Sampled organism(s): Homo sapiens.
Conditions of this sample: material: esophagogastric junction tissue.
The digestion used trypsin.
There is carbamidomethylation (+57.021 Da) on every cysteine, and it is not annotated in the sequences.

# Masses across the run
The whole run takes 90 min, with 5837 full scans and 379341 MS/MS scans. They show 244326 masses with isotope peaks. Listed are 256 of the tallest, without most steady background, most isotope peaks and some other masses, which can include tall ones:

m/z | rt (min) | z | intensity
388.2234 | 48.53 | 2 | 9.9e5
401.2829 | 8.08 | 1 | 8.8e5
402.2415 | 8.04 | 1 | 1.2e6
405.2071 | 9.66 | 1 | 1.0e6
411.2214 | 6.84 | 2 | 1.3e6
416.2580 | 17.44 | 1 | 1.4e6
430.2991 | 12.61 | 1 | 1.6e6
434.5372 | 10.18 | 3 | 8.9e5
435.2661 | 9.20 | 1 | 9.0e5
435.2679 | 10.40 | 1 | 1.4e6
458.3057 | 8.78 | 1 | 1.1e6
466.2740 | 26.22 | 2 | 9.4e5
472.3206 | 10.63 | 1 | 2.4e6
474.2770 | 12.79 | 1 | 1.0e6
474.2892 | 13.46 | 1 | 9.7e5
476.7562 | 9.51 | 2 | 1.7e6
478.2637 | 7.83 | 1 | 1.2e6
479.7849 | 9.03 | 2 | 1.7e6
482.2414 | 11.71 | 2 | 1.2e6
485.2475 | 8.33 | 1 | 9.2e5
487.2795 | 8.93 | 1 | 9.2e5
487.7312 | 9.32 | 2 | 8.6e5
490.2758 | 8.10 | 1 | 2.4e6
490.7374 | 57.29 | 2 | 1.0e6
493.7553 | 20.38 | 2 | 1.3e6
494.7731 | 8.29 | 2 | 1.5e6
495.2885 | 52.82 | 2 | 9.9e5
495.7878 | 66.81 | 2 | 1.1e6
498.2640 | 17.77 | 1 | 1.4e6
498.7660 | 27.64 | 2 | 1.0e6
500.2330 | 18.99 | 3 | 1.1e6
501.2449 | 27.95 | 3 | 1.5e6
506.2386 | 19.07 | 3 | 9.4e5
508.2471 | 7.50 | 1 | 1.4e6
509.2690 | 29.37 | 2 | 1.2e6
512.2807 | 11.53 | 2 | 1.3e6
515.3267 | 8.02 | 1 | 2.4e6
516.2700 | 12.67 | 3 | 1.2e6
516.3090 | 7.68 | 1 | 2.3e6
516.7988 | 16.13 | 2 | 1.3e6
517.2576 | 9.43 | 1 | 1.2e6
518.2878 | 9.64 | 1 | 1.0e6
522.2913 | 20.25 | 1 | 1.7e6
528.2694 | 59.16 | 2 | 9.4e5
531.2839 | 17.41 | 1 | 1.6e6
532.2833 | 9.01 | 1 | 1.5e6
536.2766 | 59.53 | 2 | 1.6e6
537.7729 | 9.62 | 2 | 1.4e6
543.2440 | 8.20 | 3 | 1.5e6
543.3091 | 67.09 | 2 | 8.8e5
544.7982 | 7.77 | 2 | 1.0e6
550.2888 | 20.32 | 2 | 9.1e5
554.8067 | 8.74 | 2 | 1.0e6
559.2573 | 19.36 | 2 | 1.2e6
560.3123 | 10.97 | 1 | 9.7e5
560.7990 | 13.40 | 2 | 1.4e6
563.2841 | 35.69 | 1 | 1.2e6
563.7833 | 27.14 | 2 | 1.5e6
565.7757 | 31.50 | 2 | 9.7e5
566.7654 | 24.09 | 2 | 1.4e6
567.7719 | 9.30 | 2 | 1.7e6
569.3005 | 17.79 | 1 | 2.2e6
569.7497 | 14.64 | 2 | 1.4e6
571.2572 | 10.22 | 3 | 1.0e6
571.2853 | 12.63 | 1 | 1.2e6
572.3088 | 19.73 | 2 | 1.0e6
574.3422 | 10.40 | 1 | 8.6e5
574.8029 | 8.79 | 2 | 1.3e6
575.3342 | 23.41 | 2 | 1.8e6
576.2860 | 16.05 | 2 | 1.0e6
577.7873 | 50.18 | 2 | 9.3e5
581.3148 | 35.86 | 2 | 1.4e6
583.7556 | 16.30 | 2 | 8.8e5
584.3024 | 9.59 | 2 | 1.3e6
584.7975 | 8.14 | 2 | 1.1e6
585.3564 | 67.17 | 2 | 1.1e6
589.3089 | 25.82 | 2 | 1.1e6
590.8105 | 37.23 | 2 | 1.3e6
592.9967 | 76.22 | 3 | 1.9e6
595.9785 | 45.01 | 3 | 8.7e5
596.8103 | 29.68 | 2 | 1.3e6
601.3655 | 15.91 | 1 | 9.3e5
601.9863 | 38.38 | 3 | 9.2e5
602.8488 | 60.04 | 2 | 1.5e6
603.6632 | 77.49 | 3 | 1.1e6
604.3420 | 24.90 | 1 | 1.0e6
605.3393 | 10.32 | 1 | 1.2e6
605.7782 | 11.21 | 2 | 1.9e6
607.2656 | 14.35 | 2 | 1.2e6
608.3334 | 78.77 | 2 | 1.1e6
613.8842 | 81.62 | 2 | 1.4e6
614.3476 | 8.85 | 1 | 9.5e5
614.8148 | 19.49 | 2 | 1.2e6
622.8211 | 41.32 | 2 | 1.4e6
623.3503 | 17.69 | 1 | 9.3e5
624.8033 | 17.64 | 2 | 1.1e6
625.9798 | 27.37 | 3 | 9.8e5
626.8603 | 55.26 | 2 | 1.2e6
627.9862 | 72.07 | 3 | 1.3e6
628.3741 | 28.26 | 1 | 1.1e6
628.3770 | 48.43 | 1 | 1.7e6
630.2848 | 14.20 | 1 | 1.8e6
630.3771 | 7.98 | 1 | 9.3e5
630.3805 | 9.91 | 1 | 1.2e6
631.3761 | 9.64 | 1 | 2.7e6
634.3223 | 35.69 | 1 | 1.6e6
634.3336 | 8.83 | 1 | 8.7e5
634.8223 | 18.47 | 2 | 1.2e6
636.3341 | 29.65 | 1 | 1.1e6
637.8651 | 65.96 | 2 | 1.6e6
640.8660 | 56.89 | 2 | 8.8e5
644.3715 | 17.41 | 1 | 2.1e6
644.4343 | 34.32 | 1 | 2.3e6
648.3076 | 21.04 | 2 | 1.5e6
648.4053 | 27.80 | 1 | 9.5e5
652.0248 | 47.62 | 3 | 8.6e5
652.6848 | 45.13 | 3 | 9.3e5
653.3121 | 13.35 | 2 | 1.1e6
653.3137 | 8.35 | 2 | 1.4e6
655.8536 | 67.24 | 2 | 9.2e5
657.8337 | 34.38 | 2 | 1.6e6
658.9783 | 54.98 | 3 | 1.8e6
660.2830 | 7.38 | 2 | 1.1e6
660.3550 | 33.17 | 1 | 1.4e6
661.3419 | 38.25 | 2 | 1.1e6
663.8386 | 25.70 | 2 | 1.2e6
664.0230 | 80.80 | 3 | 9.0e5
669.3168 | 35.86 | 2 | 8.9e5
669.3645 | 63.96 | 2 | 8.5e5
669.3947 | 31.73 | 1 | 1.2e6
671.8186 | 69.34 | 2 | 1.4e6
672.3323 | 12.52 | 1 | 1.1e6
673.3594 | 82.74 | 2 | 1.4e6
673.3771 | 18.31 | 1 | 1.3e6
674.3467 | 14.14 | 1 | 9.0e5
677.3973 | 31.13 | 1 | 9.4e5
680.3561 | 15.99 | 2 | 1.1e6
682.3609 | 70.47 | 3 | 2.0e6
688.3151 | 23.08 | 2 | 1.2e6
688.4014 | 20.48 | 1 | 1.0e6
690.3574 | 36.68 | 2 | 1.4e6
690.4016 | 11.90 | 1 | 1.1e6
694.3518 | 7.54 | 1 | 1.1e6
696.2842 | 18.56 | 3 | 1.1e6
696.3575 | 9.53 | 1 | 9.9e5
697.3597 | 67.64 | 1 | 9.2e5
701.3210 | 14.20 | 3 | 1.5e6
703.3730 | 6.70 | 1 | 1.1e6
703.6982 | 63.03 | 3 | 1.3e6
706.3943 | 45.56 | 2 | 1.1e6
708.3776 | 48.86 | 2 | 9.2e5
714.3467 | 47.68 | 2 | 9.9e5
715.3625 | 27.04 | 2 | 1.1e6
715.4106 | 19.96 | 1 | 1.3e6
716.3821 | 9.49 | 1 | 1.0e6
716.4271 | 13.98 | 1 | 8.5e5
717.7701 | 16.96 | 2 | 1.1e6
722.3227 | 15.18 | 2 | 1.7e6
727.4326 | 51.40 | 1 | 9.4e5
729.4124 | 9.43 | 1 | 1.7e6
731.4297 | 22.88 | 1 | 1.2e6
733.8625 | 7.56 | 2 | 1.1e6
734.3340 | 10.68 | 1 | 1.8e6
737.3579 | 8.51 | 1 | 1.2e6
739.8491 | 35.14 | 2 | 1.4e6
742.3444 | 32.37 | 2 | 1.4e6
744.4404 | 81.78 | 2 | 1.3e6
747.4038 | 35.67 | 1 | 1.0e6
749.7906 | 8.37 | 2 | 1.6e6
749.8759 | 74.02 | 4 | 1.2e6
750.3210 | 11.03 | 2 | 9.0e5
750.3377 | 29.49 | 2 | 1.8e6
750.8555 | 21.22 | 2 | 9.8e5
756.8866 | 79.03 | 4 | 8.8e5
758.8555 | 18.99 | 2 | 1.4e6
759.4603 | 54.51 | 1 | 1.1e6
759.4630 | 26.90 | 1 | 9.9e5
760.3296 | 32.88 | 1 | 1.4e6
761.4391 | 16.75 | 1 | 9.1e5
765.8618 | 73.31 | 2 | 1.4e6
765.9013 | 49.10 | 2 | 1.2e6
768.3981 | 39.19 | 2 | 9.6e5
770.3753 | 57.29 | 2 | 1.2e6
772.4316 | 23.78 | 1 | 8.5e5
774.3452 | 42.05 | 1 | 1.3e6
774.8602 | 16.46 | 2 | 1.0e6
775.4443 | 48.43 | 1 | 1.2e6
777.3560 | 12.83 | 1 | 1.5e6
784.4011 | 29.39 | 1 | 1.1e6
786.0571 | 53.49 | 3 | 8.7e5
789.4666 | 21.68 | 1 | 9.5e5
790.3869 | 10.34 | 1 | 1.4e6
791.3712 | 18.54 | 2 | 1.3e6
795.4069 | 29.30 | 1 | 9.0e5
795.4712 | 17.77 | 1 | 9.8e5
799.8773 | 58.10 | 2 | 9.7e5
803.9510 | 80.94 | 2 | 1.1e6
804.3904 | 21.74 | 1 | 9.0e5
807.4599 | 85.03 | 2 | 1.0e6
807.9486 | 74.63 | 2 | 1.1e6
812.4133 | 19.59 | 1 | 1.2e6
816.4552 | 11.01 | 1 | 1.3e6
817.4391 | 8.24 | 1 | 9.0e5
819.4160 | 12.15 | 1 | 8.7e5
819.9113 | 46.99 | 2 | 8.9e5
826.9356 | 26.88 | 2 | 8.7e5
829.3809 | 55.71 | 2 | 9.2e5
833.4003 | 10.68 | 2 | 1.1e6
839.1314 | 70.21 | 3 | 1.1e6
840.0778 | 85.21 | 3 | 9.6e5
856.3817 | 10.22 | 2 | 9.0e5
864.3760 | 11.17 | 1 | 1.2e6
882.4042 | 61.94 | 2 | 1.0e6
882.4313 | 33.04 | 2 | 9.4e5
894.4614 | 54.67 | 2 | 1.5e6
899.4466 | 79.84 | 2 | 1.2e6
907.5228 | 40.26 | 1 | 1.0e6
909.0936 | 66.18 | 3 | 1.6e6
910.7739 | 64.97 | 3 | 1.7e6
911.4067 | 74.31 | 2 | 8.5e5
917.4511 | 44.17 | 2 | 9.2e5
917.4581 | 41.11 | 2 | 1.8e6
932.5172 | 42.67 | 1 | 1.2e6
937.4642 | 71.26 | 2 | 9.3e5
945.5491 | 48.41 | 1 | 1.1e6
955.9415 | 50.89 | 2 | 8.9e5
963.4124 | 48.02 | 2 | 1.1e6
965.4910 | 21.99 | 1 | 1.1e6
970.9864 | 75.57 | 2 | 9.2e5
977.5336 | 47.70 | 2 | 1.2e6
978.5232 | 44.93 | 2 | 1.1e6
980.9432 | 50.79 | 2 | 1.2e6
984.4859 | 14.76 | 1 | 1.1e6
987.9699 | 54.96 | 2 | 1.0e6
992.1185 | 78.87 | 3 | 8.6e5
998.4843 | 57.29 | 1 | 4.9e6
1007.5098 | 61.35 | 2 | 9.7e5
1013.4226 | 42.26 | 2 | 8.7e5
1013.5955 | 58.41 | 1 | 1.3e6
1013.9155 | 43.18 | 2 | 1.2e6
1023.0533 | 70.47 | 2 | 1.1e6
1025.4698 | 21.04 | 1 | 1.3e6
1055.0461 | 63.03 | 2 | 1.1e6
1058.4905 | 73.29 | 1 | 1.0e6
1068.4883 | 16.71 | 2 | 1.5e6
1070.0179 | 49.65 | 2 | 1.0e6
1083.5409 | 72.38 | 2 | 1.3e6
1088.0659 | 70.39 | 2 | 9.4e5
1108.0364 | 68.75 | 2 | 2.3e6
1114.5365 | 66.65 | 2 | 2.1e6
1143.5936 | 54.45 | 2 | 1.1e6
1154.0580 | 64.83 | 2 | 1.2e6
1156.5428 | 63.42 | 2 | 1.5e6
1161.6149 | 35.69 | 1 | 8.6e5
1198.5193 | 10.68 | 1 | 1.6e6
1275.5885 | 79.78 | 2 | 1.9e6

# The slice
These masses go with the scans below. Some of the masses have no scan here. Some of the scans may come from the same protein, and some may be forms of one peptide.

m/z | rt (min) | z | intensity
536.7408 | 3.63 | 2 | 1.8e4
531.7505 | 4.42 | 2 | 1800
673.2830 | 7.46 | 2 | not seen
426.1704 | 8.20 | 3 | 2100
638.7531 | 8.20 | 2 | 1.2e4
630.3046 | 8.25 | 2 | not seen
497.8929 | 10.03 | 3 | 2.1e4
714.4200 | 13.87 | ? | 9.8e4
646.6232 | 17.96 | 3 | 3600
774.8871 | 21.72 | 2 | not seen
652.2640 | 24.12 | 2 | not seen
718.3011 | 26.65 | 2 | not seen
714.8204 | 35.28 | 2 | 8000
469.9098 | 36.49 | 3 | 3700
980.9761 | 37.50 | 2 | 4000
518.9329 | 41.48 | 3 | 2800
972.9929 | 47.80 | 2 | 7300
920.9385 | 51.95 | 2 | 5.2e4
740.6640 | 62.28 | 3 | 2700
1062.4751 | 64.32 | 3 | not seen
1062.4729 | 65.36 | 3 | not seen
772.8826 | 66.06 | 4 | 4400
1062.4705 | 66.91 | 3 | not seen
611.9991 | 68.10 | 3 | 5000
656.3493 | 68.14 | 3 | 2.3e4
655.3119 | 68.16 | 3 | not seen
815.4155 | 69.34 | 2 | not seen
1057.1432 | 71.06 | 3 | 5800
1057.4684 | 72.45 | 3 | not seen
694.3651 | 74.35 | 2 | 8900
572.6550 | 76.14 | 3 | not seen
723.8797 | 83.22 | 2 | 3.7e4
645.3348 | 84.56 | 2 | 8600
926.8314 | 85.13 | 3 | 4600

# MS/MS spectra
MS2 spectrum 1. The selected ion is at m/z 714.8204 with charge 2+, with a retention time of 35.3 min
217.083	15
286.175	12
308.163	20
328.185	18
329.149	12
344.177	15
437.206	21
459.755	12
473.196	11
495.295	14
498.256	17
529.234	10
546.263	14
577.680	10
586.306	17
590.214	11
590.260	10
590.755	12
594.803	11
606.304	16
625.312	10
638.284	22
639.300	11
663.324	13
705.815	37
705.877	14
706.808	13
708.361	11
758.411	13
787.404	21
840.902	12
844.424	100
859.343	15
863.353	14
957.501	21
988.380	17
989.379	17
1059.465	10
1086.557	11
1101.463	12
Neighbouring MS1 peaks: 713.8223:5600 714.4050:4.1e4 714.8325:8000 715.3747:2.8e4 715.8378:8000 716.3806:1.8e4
Top hit: VDILENQTMDNH
Match probability: 0.75
Runners-up: something unlisted [0.25]
Protein: Glutathione S-transferase Mu 1 (GSTM1, P09488), if the peptide is right
Assignments:
859.343: y7
988.380: y8
1101.463: y9
328.185: b3
705.815: parent-H2O^2
989.379: y8 M+1

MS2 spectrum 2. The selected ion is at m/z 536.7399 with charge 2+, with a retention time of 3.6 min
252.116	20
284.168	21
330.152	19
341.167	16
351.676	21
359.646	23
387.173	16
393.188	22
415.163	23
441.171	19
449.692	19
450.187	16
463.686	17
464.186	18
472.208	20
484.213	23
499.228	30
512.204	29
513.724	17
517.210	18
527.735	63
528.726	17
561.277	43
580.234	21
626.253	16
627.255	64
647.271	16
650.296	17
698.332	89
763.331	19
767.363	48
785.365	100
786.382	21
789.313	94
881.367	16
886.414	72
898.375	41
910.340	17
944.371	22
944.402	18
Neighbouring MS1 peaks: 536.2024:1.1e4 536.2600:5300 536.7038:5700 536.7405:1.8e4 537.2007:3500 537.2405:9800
Top hit: GETSHNYHK
Match probability: 0.99
Protein: Matrin-3 (MATR3, P43243)
Assignments:
284.168: y2
561.277: y4
698.332: y5
785.365: y6
393.188: y6^2
886.414: y7
512.204: b5
626.253: b6
789.313: b7
463.686: b8^2
767.363: y6-H2O
499.228: y8-H2O^2
484.213: a5
527.735: parent-H2O^2
464.186: b8^2 M+1

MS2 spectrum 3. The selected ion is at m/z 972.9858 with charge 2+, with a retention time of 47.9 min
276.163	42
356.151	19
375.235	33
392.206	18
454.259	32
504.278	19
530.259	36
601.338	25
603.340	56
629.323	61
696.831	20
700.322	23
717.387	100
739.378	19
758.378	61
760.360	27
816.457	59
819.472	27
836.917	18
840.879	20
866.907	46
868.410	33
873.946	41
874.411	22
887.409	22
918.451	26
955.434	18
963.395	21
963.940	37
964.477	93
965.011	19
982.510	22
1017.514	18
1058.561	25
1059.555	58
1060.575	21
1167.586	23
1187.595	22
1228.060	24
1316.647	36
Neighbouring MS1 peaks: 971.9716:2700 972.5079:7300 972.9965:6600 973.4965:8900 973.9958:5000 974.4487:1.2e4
Top hit: VLEGMVEENQVNVEVTR
Match probability: 0.99
Protein: Desmoglein-2 (DSG2, Q14126)
Assignments:
276.163: y2
375.235: y3
504.278: y4
603.340: y5
717.387: y6
816.457: y7
1058.561: y9
1187.595: y10
1316.647: y11
866.907: y15^2
530.259: b5
629.323: b6
758.378: b7
887.409: b8
601.338: a6
964.477: parent-NH3^2

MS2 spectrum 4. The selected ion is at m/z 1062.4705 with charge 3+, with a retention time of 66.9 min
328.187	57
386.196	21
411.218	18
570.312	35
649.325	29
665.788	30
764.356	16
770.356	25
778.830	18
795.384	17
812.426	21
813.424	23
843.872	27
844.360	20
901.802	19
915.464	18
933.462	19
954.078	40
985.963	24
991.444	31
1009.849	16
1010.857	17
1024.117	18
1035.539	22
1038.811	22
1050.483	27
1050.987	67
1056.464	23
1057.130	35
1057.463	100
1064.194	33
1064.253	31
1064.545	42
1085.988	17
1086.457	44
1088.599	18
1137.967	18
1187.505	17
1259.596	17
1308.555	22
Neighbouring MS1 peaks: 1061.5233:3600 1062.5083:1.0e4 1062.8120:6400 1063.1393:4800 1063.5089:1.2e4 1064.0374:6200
Top hit: VDILENQTMDNHM(+15.99)QLGMICYNPEFEK
Match probability: 0.20
Runners-up: VDILENQTMDNHMQLGM(+15.99)ICYNPEFEK [0.20]; VDILENQTM(+15.99)DNHMQLGMICYNPEFEK [0.15]; something unlisted [0.45]
The site of the modification is ambiguous.
Protein: Glutathione S-transferase Mu 1 (GSTM1, P09488), if the peptide is right
Assignments under the best match:
649.325: y5
1086.457: y8
1187.505: y19^2
1308.555: y21^2
328.187: b3
570.312: b5
1050.483: b18^2
795.384: b7-NH3
1056.464: parent-H2O^3

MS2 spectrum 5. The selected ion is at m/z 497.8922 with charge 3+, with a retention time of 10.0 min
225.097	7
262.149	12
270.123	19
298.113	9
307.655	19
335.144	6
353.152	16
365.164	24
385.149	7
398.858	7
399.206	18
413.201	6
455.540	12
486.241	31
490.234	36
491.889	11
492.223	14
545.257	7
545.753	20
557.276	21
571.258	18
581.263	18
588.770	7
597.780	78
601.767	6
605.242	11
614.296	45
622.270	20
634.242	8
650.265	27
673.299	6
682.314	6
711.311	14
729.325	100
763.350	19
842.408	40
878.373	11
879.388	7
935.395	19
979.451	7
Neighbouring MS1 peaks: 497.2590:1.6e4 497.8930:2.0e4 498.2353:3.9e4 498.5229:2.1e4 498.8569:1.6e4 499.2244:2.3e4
Top hit: EWSQHIN(-17.03)GASHSR
Match probability: 0.75
Runners-up: something unlisted [0.25]
Protein: Matrin-3 (MATR3, P43243), if the peptide is right
Assignments:
262.149: y2
399.206: y3
486.241: y4
557.276: y5
614.296: y6
307.655: y6^2
711.311: y7
545.257: y10^2
588.770: y11^2
878.373: b7
935.395: b8
673.299: y12-NH3^2
298.113: b2-H2O
385.149: b3-H2O
650.265: b5-H2O
763.350: b6-H2O
491.889: parent-H2O^3
492.223: parent-NH3^3
335.144: int SQH-H2O
353.152: int SQH

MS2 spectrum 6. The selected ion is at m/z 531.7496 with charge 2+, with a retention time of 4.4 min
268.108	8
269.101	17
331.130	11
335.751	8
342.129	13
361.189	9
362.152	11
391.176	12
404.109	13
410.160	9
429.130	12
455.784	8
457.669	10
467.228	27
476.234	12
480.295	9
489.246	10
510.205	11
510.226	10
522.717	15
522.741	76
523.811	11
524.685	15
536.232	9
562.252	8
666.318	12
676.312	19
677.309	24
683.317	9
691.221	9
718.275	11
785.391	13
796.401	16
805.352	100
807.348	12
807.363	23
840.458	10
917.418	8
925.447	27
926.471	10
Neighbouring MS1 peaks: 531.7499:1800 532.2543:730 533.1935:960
Top hit: EKEAEEAEK
Match probability: 0.95
Protein: RWD domain-containing protein 1 (RWDD1, Q9H446)
Assignments:
476.234: y4
676.312: y6
805.352: y7
467.228: y8^2
522.741: parent-H2O^2

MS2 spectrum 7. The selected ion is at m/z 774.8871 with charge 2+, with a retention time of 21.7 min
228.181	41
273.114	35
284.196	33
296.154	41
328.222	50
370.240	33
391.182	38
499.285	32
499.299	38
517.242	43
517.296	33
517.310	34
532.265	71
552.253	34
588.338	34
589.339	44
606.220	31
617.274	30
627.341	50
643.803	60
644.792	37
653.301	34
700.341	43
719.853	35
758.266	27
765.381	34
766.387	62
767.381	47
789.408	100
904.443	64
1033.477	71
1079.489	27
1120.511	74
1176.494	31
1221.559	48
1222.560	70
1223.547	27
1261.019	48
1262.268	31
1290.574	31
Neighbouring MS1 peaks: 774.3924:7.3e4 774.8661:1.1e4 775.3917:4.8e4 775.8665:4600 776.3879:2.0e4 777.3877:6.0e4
Top hit: ILTTSEDSNAQEIK
Match probability: 0.99
Protein: Lipid droplet-associated hydrolase (LDAH, Q9H6V9)
Assignments:
517.296: y4
588.338: y5
789.408: y7
904.443: y8
1033.477: y9
517.242: y9^2
1120.511: y10
1221.559: y11
328.222: b3
499.285: y4-H2O
1222.560: y11 M+1

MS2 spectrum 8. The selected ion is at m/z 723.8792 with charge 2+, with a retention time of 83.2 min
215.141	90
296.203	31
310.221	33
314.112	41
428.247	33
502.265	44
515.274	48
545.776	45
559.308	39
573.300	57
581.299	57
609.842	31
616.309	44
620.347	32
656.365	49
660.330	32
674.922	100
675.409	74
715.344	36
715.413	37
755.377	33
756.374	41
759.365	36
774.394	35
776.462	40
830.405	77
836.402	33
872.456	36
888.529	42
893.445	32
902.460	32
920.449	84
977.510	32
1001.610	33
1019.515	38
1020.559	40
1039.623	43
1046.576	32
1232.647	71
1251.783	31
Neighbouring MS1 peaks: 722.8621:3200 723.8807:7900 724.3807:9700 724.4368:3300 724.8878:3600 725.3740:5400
Top hit: AFLADPSAFVAAAPV
Match probability: 0.60
Runners-up: something unlisted [0.40]
Protein: Large ribosomal subunit protein uL10 (RPLP0, P05388) (or a close relative), if the peptide is right
Assignments:
215.141: y2
428.247: y5
920.449: b9
1019.515: b10
1232.647: b13
755.377: b8-H2O

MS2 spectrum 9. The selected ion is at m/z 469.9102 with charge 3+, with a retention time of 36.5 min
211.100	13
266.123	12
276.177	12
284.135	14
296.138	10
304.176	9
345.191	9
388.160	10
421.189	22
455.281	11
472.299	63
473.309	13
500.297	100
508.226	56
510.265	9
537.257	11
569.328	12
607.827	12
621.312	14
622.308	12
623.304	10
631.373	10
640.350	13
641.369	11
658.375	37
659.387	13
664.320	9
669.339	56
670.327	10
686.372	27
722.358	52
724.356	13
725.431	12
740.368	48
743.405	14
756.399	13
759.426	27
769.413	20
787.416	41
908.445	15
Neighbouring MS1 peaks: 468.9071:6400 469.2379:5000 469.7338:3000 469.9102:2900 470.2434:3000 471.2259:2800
Top hit: RFPVWTISHAGH
Match probability: 0.99
Protein: Lipid droplet-associated hydrolase (LDAH, Q9H6V9)
Assignments:
284.135: y3
421.189: y4
211.100: y4^2
508.226: y5
621.312: y6
722.358: y7
908.445: y8
304.176: b2
500.297: b4
686.372: b5
787.416: b6
266.123: y3-H2O
669.339: b5-NH3
769.413: b6-H2O
276.177: a2
472.299: a4
759.426: a6
296.138: int SHA

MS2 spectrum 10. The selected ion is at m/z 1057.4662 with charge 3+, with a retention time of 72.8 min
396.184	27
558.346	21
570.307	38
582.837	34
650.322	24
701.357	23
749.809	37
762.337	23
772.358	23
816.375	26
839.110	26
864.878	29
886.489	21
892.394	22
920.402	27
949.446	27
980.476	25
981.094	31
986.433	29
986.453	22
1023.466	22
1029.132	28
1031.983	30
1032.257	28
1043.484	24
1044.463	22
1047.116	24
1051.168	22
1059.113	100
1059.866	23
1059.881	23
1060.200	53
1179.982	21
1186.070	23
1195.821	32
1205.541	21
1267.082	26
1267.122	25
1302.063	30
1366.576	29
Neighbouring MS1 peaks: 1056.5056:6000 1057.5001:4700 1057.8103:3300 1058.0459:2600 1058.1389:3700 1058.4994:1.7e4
Top hit: unassigned

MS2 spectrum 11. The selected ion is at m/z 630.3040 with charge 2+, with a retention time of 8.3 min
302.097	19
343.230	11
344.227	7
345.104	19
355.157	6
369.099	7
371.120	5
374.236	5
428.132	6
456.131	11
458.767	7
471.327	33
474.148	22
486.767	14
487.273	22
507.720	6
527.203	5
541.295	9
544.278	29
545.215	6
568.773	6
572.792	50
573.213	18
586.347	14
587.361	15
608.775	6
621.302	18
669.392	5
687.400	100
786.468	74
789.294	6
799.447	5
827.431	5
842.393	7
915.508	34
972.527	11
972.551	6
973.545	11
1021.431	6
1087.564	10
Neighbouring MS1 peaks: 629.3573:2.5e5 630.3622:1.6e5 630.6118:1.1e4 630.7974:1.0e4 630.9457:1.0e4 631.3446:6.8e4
Top hit: DGN(+0.98)GEVTDKPVK
Match probability: 0.99
Protein: Desmoglein-2 (DSG2, Q14126)
Assignments:
343.230: y3
471.327: y4
586.347: y5
687.400: y6
786.468: y7
915.508: y8
972.527: y9
486.767: y9^2
1087.564: y10
544.278: y10^2
572.792: y11^2
345.104: b4
474.148: b5
573.213: b6
789.294: b8
507.720: b10^2
669.392: y6-H2O
456.131: b5-H2O
545.215: a6
621.302: parent-H2O^2
302.097: int N(+0.98)GE

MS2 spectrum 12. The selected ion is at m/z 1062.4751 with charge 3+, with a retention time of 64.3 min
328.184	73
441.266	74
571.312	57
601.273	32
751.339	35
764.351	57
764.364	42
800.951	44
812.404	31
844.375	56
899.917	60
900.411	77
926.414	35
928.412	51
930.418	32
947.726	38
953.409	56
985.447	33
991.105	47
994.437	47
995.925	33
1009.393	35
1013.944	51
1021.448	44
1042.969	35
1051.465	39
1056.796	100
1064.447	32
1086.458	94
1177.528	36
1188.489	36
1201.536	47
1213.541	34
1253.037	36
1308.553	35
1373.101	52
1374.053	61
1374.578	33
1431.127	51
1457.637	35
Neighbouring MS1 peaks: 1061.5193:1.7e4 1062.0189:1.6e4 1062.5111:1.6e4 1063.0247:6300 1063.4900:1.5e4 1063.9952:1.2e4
Top hit: VDILENQTMDNHM(+15.99)QLGMICYNPEFEK
Match probability: 0.65
Runners-up: VDILENQTM(+15.99)DNHMQLGMICYNPEFEK [0.15]; VDILENQTMDNHMQLGM(+15.99)ICYNPEFEK [0.10]
The site of the modification is ambiguous.
Protein: Glutathione S-transferase Mu 1 (GSTM1, P09488)
Assignments under the best match:
926.414: y7
1086.458: y8
1013.944: y16^2
1308.553: y21^2
1373.101: y22^2
953.409: y23^3
991.105: y24^3
328.184: b3
441.266: b4
812.404: b7
899.917: b15^2
928.412: b16^2
1056.796: parent-NH3^3
900.411: b15^2 M+1

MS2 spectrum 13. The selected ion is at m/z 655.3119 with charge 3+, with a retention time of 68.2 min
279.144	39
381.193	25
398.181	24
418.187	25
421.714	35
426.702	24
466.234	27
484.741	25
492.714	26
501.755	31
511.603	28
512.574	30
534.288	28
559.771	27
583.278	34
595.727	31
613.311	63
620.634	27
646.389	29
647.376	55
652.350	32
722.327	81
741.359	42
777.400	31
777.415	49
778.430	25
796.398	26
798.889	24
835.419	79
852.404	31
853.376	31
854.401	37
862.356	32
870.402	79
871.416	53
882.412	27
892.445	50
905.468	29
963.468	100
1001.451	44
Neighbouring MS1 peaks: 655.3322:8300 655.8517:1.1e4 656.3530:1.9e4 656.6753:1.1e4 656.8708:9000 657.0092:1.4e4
Top hit: ITHFNQEMADMIADSLK
Match probability: 0.90
Protein: Lipid droplet-associated hydrolase (LDAH, Q9H6V9)
Assignments:
646.389: y6
777.415: y7
892.445: y8
963.468: y9
613.311: b5
741.359: b6
870.402: b7
1001.451: b8
852.404: b7-H2O
853.376: b7-NH3
426.702: b7-H2O^2
492.714: b8-NH3^2

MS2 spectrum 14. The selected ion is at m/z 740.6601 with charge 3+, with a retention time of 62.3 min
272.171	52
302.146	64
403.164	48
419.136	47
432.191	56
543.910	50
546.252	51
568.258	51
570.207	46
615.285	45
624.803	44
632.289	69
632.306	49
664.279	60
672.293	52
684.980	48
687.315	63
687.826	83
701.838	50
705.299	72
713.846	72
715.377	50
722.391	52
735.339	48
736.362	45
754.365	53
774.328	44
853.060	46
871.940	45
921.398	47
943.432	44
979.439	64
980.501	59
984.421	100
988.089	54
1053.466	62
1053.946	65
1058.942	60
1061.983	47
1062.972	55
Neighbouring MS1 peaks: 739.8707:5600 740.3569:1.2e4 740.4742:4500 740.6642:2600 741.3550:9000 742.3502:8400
Top hit: PACEQIYNLFHAADPCASR
Match probability: 0.25
Runners-up: PDFFDPASIM(+15.99)DESVLGVSMF [0.05]; something unlisted [0.70]
More than one peptide fits the precursor and some of the fragments.
Protein: Membrane-associated phosphatidylinositol transfer protein 1 (PITPNM1, O00562), if the peptide is right
Assignments under the best match:
705.299: y6
984.421: y9
1061.983: y18^2
687.315: b11^2
1053.466: y18-NH3^2
713.846: b12-H2O^2

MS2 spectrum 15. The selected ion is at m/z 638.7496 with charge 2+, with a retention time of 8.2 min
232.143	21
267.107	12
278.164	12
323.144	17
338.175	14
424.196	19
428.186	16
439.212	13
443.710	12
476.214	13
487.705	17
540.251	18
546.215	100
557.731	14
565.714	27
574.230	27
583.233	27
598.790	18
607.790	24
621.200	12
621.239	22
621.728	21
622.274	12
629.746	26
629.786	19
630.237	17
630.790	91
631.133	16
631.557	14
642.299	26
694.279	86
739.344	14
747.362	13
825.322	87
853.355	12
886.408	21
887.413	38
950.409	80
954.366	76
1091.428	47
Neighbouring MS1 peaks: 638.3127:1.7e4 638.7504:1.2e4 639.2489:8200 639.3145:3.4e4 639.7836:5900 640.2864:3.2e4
Top hit: GQHEMSEMDGR
Match probability: 0.99
Protein: Desmoglein-2 (DSG2, Q14126)
Assignments:
232.143: y2
694.279: y6
825.322: y7
954.366: y8
1091.428: y9
546.215: y9^2
323.144: b3
583.233: b5
629.746: parent-H2O^2
630.237: parent-NH3^2
267.107: int HE

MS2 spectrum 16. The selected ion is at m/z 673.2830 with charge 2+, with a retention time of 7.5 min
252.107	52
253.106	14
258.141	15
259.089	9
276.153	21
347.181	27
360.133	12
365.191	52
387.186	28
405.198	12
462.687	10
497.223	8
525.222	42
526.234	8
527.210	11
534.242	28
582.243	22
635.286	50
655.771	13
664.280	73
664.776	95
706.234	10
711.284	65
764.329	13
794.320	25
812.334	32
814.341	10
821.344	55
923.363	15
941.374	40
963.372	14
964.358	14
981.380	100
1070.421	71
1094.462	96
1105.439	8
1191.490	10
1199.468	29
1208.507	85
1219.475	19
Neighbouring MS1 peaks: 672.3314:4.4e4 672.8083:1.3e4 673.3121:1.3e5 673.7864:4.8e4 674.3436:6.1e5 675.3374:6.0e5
Top hit: HNLCGETEEEK
Match probability: 0.99
Protein: Glutathione S-transferase Mu 1 (GSTM1, P09488) (or a close relative)
Assignments:
276.153: y2
405.198: y3
534.242: y4
635.286: y5
764.329: y6
821.344: y7
981.380: y8
1094.462: y9
1208.507: y10
252.107: b2
365.191: b3
525.222: b4
582.243: b5
711.284: b6
812.334: b7
941.374: b8
1070.421: b9
1199.468: b10
258.141: y2-H2O
387.186: y3-H2O
963.372: y8-H2O
964.358: y8-NH3
1191.490: y10-NH3
347.181: b3-H2O
794.320: b7-H2O
923.363: b8-H2O
664.280: parent-H2O^2
664.776: parent-NH3^2

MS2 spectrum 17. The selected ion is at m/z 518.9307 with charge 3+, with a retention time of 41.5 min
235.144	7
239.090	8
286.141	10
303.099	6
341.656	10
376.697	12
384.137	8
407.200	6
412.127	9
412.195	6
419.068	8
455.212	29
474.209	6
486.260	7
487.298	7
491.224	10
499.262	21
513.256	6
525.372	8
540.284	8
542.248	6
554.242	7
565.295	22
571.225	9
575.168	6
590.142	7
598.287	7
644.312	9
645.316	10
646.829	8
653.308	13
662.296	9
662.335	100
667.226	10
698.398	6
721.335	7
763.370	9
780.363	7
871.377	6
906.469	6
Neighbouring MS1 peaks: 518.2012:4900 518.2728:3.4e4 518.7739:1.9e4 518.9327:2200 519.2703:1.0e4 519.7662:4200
Top hit: VYHVGSHIPGWFR
Match probability: 0.90
Protein: Membrane-associated phosphatidylinositol transfer protein 1 (PITPNM1, O00562)
Assignments:
565.295: y4
662.335: y5
646.829: y11^2
499.262: b4
645.316: y5-NH3
235.144: a2
513.256: parent-NH3^3

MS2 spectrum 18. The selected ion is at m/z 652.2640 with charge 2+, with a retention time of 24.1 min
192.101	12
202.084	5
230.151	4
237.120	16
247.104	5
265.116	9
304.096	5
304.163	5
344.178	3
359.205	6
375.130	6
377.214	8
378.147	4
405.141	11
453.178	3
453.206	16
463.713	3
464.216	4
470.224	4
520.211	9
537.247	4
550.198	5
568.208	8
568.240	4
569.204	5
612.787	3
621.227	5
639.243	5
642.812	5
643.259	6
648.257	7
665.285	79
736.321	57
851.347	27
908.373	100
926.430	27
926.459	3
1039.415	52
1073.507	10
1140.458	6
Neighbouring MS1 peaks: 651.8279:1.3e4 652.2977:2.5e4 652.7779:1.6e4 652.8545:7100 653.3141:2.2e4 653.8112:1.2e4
Top hit: YTMGDAPDYDR
Match probability: 0.99
Protein: Glutathione S-transferase Mu 1 (GSTM1, P09488) (or a close relative)
Assignments:
453.206: y3
568.240: y4
665.285: y5
736.321: y6
851.347: y7
908.373: y8
1039.415: y9
520.211: y9^2
1140.458: y10
265.116: b2
453.178: b4
568.208: b5
639.243: b6
648.257: y5-NH3
247.104: b2-H2O
378.147: b3-H2O
550.198: b5-H2O
621.227: b6-H2O
237.120: a2
643.259: parent-H2O^2
304.096: int MGD
375.130: int MGDA
405.141: int TMGD

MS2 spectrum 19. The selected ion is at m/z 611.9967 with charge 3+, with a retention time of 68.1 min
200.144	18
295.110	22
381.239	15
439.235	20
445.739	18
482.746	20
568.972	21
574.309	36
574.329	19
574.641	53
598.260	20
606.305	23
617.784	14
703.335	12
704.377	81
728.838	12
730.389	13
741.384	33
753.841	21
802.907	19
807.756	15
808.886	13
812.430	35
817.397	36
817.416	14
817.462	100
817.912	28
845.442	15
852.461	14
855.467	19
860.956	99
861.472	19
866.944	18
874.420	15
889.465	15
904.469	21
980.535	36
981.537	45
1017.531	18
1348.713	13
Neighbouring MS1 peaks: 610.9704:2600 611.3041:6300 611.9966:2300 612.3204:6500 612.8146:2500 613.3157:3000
Top hit: IPFKPDGVYIEEVLSK
Match probability: 0.90
Protein: Opioid growth factor receptor-like protein 1 (OGFRL1, Q5TC84)
Assignments:
704.377: y6
817.462: y7
980.535: y8
812.430: y14^2
860.956: y15^2
574.309: y15^3
1017.531: b9
730.389: y13-NH3^2
574.641: y15^3 M+1

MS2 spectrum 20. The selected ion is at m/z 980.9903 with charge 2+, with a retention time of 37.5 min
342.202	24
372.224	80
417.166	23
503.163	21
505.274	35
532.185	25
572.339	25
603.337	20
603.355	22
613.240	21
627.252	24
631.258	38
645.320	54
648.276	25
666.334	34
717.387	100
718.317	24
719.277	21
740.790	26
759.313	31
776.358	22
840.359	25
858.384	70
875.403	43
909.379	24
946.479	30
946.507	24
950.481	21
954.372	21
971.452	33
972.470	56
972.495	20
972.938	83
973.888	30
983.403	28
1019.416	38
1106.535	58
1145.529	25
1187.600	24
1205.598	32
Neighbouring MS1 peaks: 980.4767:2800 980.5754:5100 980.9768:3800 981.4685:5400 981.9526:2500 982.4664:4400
Relative to scan 3, the neutral mass is about 16.01 Da heavier. The peaks in common include scan 3's y5, y6 and y10. Moved by the same mass: that scan's b6 to 645.320.
Top hit: VLEGM(+15.99)VEENQVNVEVTR
Match probability: 0.90
Protein: Desmoglein-2 (DSG2, Q14126)
Assignments:
603.337: y5
717.387: y6
1187.600: y10
342.202: b3
645.320: b6
1145.529: b10
972.470: parent-NH3^2

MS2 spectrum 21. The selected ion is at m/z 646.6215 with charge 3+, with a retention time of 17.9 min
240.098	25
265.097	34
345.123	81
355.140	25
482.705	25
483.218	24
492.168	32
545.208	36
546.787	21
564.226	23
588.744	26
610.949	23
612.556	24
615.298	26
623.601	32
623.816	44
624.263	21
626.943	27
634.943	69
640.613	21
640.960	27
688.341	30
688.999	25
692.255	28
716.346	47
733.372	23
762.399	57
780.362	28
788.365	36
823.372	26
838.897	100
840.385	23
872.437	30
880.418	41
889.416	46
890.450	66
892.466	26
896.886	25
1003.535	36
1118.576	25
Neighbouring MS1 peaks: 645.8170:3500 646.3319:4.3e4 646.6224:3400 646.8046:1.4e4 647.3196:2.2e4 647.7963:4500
Top hit: CTTEAEQDIEEEKVEK
Match probability: 0.99
Protein: RELT-like protein 1 (RELL1, Q8IUW5)
Assignments:
890.450: y7
1003.535: y8
1118.576: y9
623.816: y10^2
688.341: y11^2
788.365: y13^2
838.897: y14^2
889.416: y15^2
492.168: b4
692.255: b6
872.437: y7-H2O
615.298: y10-NH3^2
880.418: y15-H2O^2
345.123: b3-H2O
545.208: b5-H2O
640.613: parent-H2O^3
640.960: parent-NH3^3

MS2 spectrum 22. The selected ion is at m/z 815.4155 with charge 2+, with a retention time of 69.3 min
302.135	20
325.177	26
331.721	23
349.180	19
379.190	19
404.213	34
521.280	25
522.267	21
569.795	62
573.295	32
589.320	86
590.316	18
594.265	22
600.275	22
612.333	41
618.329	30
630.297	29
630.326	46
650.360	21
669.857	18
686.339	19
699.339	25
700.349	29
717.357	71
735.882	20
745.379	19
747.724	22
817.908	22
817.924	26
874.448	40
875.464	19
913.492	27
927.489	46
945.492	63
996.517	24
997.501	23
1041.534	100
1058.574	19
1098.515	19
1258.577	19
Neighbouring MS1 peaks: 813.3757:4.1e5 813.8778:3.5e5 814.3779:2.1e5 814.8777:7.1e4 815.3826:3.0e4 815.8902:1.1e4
Top hit: VLTQMGSPLNPISSVS
Match probability: 0.90
Protein: Mothers against decapentaplegic homolog 5 (SMAD5, Q99717)
Assignments:
589.320: y6
913.492: y9
573.295: b5
630.326: b6
717.357: b7
927.489: b9
1041.534: b10
686.339: y7-NH3
699.339: b7-H2O

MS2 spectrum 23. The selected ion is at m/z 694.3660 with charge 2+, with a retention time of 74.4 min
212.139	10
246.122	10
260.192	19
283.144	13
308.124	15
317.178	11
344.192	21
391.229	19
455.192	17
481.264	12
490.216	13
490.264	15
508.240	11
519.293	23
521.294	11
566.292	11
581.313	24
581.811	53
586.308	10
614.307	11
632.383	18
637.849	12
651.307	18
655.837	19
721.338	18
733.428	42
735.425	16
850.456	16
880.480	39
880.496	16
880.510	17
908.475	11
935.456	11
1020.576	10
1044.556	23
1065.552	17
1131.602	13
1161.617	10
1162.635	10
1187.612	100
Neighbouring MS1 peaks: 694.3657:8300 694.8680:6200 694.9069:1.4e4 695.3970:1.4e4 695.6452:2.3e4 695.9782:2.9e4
Top hit: SIGSYFTLQMLK
Match probability: 0.99
Protein: Lipid droplet-associated hydrolase (LDAH, Q9H6V9)
Assignments:
519.293: y4
632.383: y5
733.428: y6
880.496: y7
1187.612: y10
508.240: b5
308.124: int GSY
455.192: int GSYF
490.264: int FTLQ

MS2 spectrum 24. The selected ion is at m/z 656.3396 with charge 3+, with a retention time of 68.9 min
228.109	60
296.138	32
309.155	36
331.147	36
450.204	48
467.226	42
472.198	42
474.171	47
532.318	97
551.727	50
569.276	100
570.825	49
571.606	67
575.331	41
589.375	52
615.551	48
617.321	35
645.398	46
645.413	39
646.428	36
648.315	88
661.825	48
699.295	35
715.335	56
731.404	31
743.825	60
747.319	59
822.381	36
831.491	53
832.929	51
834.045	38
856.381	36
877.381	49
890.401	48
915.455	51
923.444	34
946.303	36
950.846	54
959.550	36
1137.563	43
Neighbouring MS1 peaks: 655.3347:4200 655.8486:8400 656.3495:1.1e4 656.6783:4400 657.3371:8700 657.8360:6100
Top hit: LEHNHTYIQWLFPLR
Match probability: 0.90
Protein: Opioid growth factor receptor-like protein 1 (OGFRL1, Q5TC84)
Assignments:
532.318: y4
645.413: y5
831.491: y6
959.550: y7
661.825: b10^2
877.381: b7-H2O

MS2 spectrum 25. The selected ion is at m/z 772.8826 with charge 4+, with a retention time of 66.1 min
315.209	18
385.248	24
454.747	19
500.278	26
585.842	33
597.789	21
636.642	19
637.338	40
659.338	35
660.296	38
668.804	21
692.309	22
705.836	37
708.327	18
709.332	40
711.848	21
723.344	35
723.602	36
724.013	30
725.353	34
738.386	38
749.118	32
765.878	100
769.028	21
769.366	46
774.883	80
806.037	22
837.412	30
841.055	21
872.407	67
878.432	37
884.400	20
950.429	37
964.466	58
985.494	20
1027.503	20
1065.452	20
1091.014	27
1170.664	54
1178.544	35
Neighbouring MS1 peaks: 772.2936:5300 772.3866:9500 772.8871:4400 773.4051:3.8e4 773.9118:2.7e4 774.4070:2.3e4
Top hit: VVAWLSQHNFPHGVVSFCDGLTHDPLR
Match probability: 0.90
Protein: Membrane-associated phosphatidylinositol transfer protein 1 (PITPNM1, O00562)
Assignments:
385.248: y3
500.278: y4
637.338: y5
738.386: y6
454.747: y8^2
709.332: y12^2
1027.503: y18^2
723.344: y19^3
769.028: y20^3
878.432: y23^3
1091.014: b19^2
769.366: y20^3 M+1

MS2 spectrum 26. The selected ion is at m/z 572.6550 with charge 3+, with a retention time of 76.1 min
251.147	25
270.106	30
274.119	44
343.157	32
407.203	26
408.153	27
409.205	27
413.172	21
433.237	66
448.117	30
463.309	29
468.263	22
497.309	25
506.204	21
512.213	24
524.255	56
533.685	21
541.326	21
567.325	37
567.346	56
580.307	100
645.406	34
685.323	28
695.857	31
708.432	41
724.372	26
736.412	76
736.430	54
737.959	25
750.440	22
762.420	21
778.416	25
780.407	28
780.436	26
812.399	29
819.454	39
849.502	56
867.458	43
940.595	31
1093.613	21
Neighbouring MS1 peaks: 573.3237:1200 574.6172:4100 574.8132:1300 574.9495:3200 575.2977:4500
Top hit: VILHCLLSSIFSAQK
Match probability: 0.99
Protein: Protein DOP1A (DOP1A, Q5JWR5)
Assignments:
433.237: y4
580.307: y5
780.436: y7
867.458: y8
1093.613: y10
695.857: y12^2
463.309: b4
736.412: b6
849.502: b7
762.420: y7-H2O

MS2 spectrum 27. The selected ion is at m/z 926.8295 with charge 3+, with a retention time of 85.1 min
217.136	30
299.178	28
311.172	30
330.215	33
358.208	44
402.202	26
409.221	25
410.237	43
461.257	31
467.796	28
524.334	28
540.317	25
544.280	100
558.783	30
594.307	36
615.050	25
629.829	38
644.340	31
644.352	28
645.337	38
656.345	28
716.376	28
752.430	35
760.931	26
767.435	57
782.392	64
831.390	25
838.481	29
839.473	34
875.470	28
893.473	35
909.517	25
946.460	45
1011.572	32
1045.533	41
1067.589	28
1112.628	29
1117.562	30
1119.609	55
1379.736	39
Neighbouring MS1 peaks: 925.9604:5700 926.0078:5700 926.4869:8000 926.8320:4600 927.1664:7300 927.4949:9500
Top hit: (+26.02)-AFLADPSAFVAAAPVAAATTAAPAAAAAPAK
Match probability: 0.40
Runners-up: something unlisted [0.60]
Protein: Large ribosomal subunit protein uL10 (RPLP0, P05388), if the peptide is right
Assignments:
767.435: y9
838.481: y10
909.517: y11
760.931: y18^2
358.208: b3
544.280: b5
946.460: b9
1045.533: b10
217.136: a2
330.215: a3
311.172: int AAAP
410.237: int PVAAA

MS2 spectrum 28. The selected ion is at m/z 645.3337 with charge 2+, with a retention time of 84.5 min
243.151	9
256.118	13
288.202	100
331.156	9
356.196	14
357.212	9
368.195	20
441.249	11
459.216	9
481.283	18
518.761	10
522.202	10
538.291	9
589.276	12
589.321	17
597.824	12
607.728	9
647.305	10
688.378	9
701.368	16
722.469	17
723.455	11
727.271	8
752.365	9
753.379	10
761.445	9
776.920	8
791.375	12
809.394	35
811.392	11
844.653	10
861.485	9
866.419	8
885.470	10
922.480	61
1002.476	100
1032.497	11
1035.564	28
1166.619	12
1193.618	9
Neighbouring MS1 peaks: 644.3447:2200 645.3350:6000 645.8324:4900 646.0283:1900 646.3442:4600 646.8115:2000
Top hit: (+26.02)-PMILGYWDIR
Match probability: 0.90
Protein: Glutathione S-transferase Mu 1 (GSTM1, P09488)
Assignments:
288.202: y2
589.321: y4
752.365: y5
809.394: y6
922.480: y7
1035.564: y8
1166.619: y9
368.195: b3
481.283: b4
701.368: b6
1002.476: b8
791.375: y6-H2O
522.202: int GYWD

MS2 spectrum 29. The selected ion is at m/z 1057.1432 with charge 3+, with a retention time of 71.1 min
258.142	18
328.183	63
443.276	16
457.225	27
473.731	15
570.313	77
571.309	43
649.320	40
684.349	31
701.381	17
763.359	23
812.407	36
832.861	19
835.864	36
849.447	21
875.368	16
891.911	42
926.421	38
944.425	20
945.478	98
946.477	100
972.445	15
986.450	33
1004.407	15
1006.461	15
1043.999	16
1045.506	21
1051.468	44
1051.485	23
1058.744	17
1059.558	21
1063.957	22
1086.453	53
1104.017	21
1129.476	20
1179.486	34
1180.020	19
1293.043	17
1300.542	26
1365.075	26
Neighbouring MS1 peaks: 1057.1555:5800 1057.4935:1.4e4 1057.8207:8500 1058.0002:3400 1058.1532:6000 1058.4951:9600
Top hit: VDILENQTMDNHMQLGMICYNPEFEK
Match probability: 0.90
Protein: Glutathione S-transferase Mu 1 (GSTM1, P09488)
Assignments:
649.320: y5
763.359: y6
926.421: y7
1086.453: y8
1179.486: y19^2
1300.542: y21^2
1365.075: y22^2
328.183: b3
570.313: b5
684.349: b6
812.407: b7
891.911: b15^2
258.142: y2-H2O
1051.468: parent-NH3^3

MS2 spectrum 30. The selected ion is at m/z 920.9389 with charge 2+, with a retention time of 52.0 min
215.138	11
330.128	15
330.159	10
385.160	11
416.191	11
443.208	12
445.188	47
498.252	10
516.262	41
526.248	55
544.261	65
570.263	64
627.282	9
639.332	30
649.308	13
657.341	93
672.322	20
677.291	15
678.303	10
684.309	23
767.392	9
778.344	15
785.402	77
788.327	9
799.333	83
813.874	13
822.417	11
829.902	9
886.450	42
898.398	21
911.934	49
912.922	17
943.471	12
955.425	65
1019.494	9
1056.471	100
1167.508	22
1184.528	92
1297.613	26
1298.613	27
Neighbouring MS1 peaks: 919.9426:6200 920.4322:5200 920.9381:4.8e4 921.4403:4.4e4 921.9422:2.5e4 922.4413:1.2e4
Top hit: WARTAAQTGPLM(+15.99)CAYK
Match probability: 0.75
Runners-up: something unlisted [0.25]
Protein: Membrane-associated phosphatidylinositol transfer protein 1 (PITPNM1, O00562), if the peptide is right
Assignments:
898.398: y7
955.425: y8
1056.471: y9
1184.528: y10
657.341: b6
785.402: b7
886.450: b8
943.471: b9
1167.508: y10-NH3
498.252: b4-NH3
639.332: b6-H2O
767.392: b7-H2O
911.934: parent-H2O^2

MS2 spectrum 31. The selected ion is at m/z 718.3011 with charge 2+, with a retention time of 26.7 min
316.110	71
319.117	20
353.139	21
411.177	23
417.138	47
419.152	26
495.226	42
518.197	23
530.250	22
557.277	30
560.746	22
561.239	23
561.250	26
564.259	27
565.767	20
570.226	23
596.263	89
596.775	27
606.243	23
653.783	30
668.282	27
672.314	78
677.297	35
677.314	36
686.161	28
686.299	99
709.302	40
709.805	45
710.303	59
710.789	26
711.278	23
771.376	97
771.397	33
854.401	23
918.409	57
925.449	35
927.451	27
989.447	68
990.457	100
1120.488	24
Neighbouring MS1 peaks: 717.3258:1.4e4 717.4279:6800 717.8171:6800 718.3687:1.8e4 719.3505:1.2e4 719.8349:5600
Top hit: EDAMAM(+15.99)VDHCLK
Match probability: 0.99
Protein: Matrin-3 (MATR3, P43243)
Assignments:
557.277: y4
672.314: y5
771.376: y6
918.409: y7
989.447: y8
495.226: y8^2
1120.488: y9
560.746: y9^2
596.263: y10^2
653.783: y11^2
316.110: b3
925.449: y8-CH4SO
686.299: parent-CH4SO^2
709.302: parent-H2O^2
411.177: int HCL
561.250: y9^2 M+1
709.805: parent-H2O^2 M+1
710.303: parent-H2O^2 M+2

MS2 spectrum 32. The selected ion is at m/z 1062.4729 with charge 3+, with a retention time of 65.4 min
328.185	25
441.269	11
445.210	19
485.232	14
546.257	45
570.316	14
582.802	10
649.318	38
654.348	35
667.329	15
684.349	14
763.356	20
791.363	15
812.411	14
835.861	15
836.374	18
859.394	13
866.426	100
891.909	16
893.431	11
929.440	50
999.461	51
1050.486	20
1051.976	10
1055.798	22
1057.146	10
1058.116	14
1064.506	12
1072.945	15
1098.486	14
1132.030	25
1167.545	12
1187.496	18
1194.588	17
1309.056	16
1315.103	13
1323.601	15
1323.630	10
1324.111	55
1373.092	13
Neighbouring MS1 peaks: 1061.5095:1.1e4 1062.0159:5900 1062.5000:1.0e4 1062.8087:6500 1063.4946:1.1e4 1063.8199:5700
Relative to scan 29, the neutral mass is about 15.99 Da heavier. Recurring here: scan 29's b3, b5, b6, b7, b15^2, y5 and y6. Shifted by that mass, divided by the ion's charge: that scan's y19^2 to 1187.496.
Top hit: VDILENQTMDNHMQLGM(+15.99)ICYNPEFEK
Match probability: 0.80
Runners-up: VDILENQTMDNHM(+15.99)QLGMICYNPEFEK [0.05]; something unlisted [0.15]
The site of the modification is ambiguous.
Protein: Glutathione S-transferase Mu 1 (GSTM1, P09488)
Assignments under the best match:
649.318: y5
763.356: y6
1187.496: y19^2
328.185: b3
441.269: b4
570.316: b5
684.349: b6
812.411: b7
891.909: b15^2
1050.486: b18^2
667.329: b6-NH3
1309.056: b22-NH3^2
485.232: int LENQ

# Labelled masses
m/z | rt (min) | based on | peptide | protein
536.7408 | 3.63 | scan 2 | GETSHNYHK | MATR3
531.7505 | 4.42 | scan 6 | EKEAEEAEK | RWDD1
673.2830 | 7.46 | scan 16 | HNLCGETEEEK | GSTM1 (or a close relative)
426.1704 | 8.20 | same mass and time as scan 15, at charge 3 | GQHEMSEMDGR | DSG2
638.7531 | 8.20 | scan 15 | GQHEMSEMDGR | DSG2
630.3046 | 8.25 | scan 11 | DGN(+0.98)GEVTDKPVK | DSG2
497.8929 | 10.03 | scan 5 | EWSQHIN(-17.03)GASHSR (uncertain) | MATR3, if the peptide is right
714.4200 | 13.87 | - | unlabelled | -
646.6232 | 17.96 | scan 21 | CTTEAEQDIEEEKVEK | RELL1
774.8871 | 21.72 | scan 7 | ILTTSEDSNAQEIK | LDAH
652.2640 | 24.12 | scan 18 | YTMGDAPDYDR | GSTM1 (or a close relative)
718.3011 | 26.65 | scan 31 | EDAMAM(+15.99)VDHCLK | MATR3
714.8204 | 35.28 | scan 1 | VDILENQTMDNH (uncertain) | GSTM1, if the peptide is right
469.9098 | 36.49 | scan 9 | RFPVWTISHAGH | LDAH
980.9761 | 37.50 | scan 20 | VLEGM(+15.99)VEENQVNVEVTR | DSG2
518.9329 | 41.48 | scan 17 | VYHVGSHIPGWFR | PITPNM1
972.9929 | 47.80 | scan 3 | VLEGMVEENQVNVEVTR | DSG2
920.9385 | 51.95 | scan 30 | WARTAAQTGPLM(+15.99)CAYK (uncertain) | PITPNM1, if the peptide is right
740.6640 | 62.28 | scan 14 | PACEQIYNLFHAADPCASR (only a guess) | PITPNM1, if the peptide is right
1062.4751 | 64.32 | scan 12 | VDILENQTMDNHM(+15.99)QLGMICYNPEFEK (site uncertain) | GSTM1
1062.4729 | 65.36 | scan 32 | VDILENQTMDNHMQLGM(+15.99)ICYNPEFEK (site uncertain) | GSTM1
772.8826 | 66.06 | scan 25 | VVAWLSQHNFPHGVVSFCDGLTHDPLR | PITPNM1
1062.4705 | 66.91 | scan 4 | VDILENQTMDNHM(+15.99)QLGMICYNPEFEK (only a guess) | GSTM1, if the peptide is right
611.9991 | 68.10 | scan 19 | IPFKPDGVYIEEVLSK | OGFRL1
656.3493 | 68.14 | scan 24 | LEHNHTYIQWLFPLR | OGFRL1
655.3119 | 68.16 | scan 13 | ITHFNQEMADMIADSLK | LDAH
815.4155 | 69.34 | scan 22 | VLTQMGSPLNPISSVS | SMAD5
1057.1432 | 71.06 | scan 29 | VDILENQTMDNHMQLGMICYNPEFEK | GSTM1
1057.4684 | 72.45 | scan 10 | unlabelled | -
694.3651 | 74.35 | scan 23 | SIGSYFTLQMLK | LDAH
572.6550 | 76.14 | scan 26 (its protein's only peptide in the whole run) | VILHCLLSSIFSAQK | DOP1A (rests on one peptide)
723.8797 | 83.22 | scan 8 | AFLADPSAFVAAAPV (uncertain) | RPLP0 (or a close relative), if the peptide is right
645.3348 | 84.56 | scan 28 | (+26.02)-PMILGYWDIR | GSTM1
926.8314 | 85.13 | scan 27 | (+26.02)-AFLADPSAFVAAAPVAAATTAAPAAAAAPAK (only a guess) | RPLP0, if the peptide is right

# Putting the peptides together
- Scans 2 and 31: 2 peptides of Matrin-3 (MATR3, P43243). These scans cover residues 237-245 and 543-554 of its 847 residues. Scan 5 may belong here too.
- Scans 3, 11, 15 and 20: 3 peptides of Desmoglein-2 (DSG2, Q14126). These scans cover residues 243-254, 276-292 and 707-717 of its 1118 residues.
- Scans 7, 9, 13 and 23: 4 peptides of Lipid droplet-associated hydrolase (LDAH, Q9H6V9). These scans cover residues 74-85, 94-107, 139-150 and 303-319 of its 325 residues.
- Scans 12, 16, 18, 28, 29 and 32: 4 peptides of Glutathione S-transferase Mu 1 (GSTM1, P09488). These scans cover residues 2-11, 33-43, 84-94 and 97-122 of its 218 residues. 2 of the peptides could also come from a close relative. Scans 1 and 4 may belong here too.
- Scans 17 and 25: 2 peptides of Membrane-associated phosphatidylinositol transfer protein 1 (PITPNM1, O00562). These scans cover residues 62-74 and 1076-1102 of its 1244 residues. Scans 14 and 30 may belong here too.
- Scans 19 and 24: 2 peptides of Opioid growth factor receptor-like protein 1 (OGFRL1, Q5TC84). These scans cover residues 128-143 and 151-165 of its 451 residues.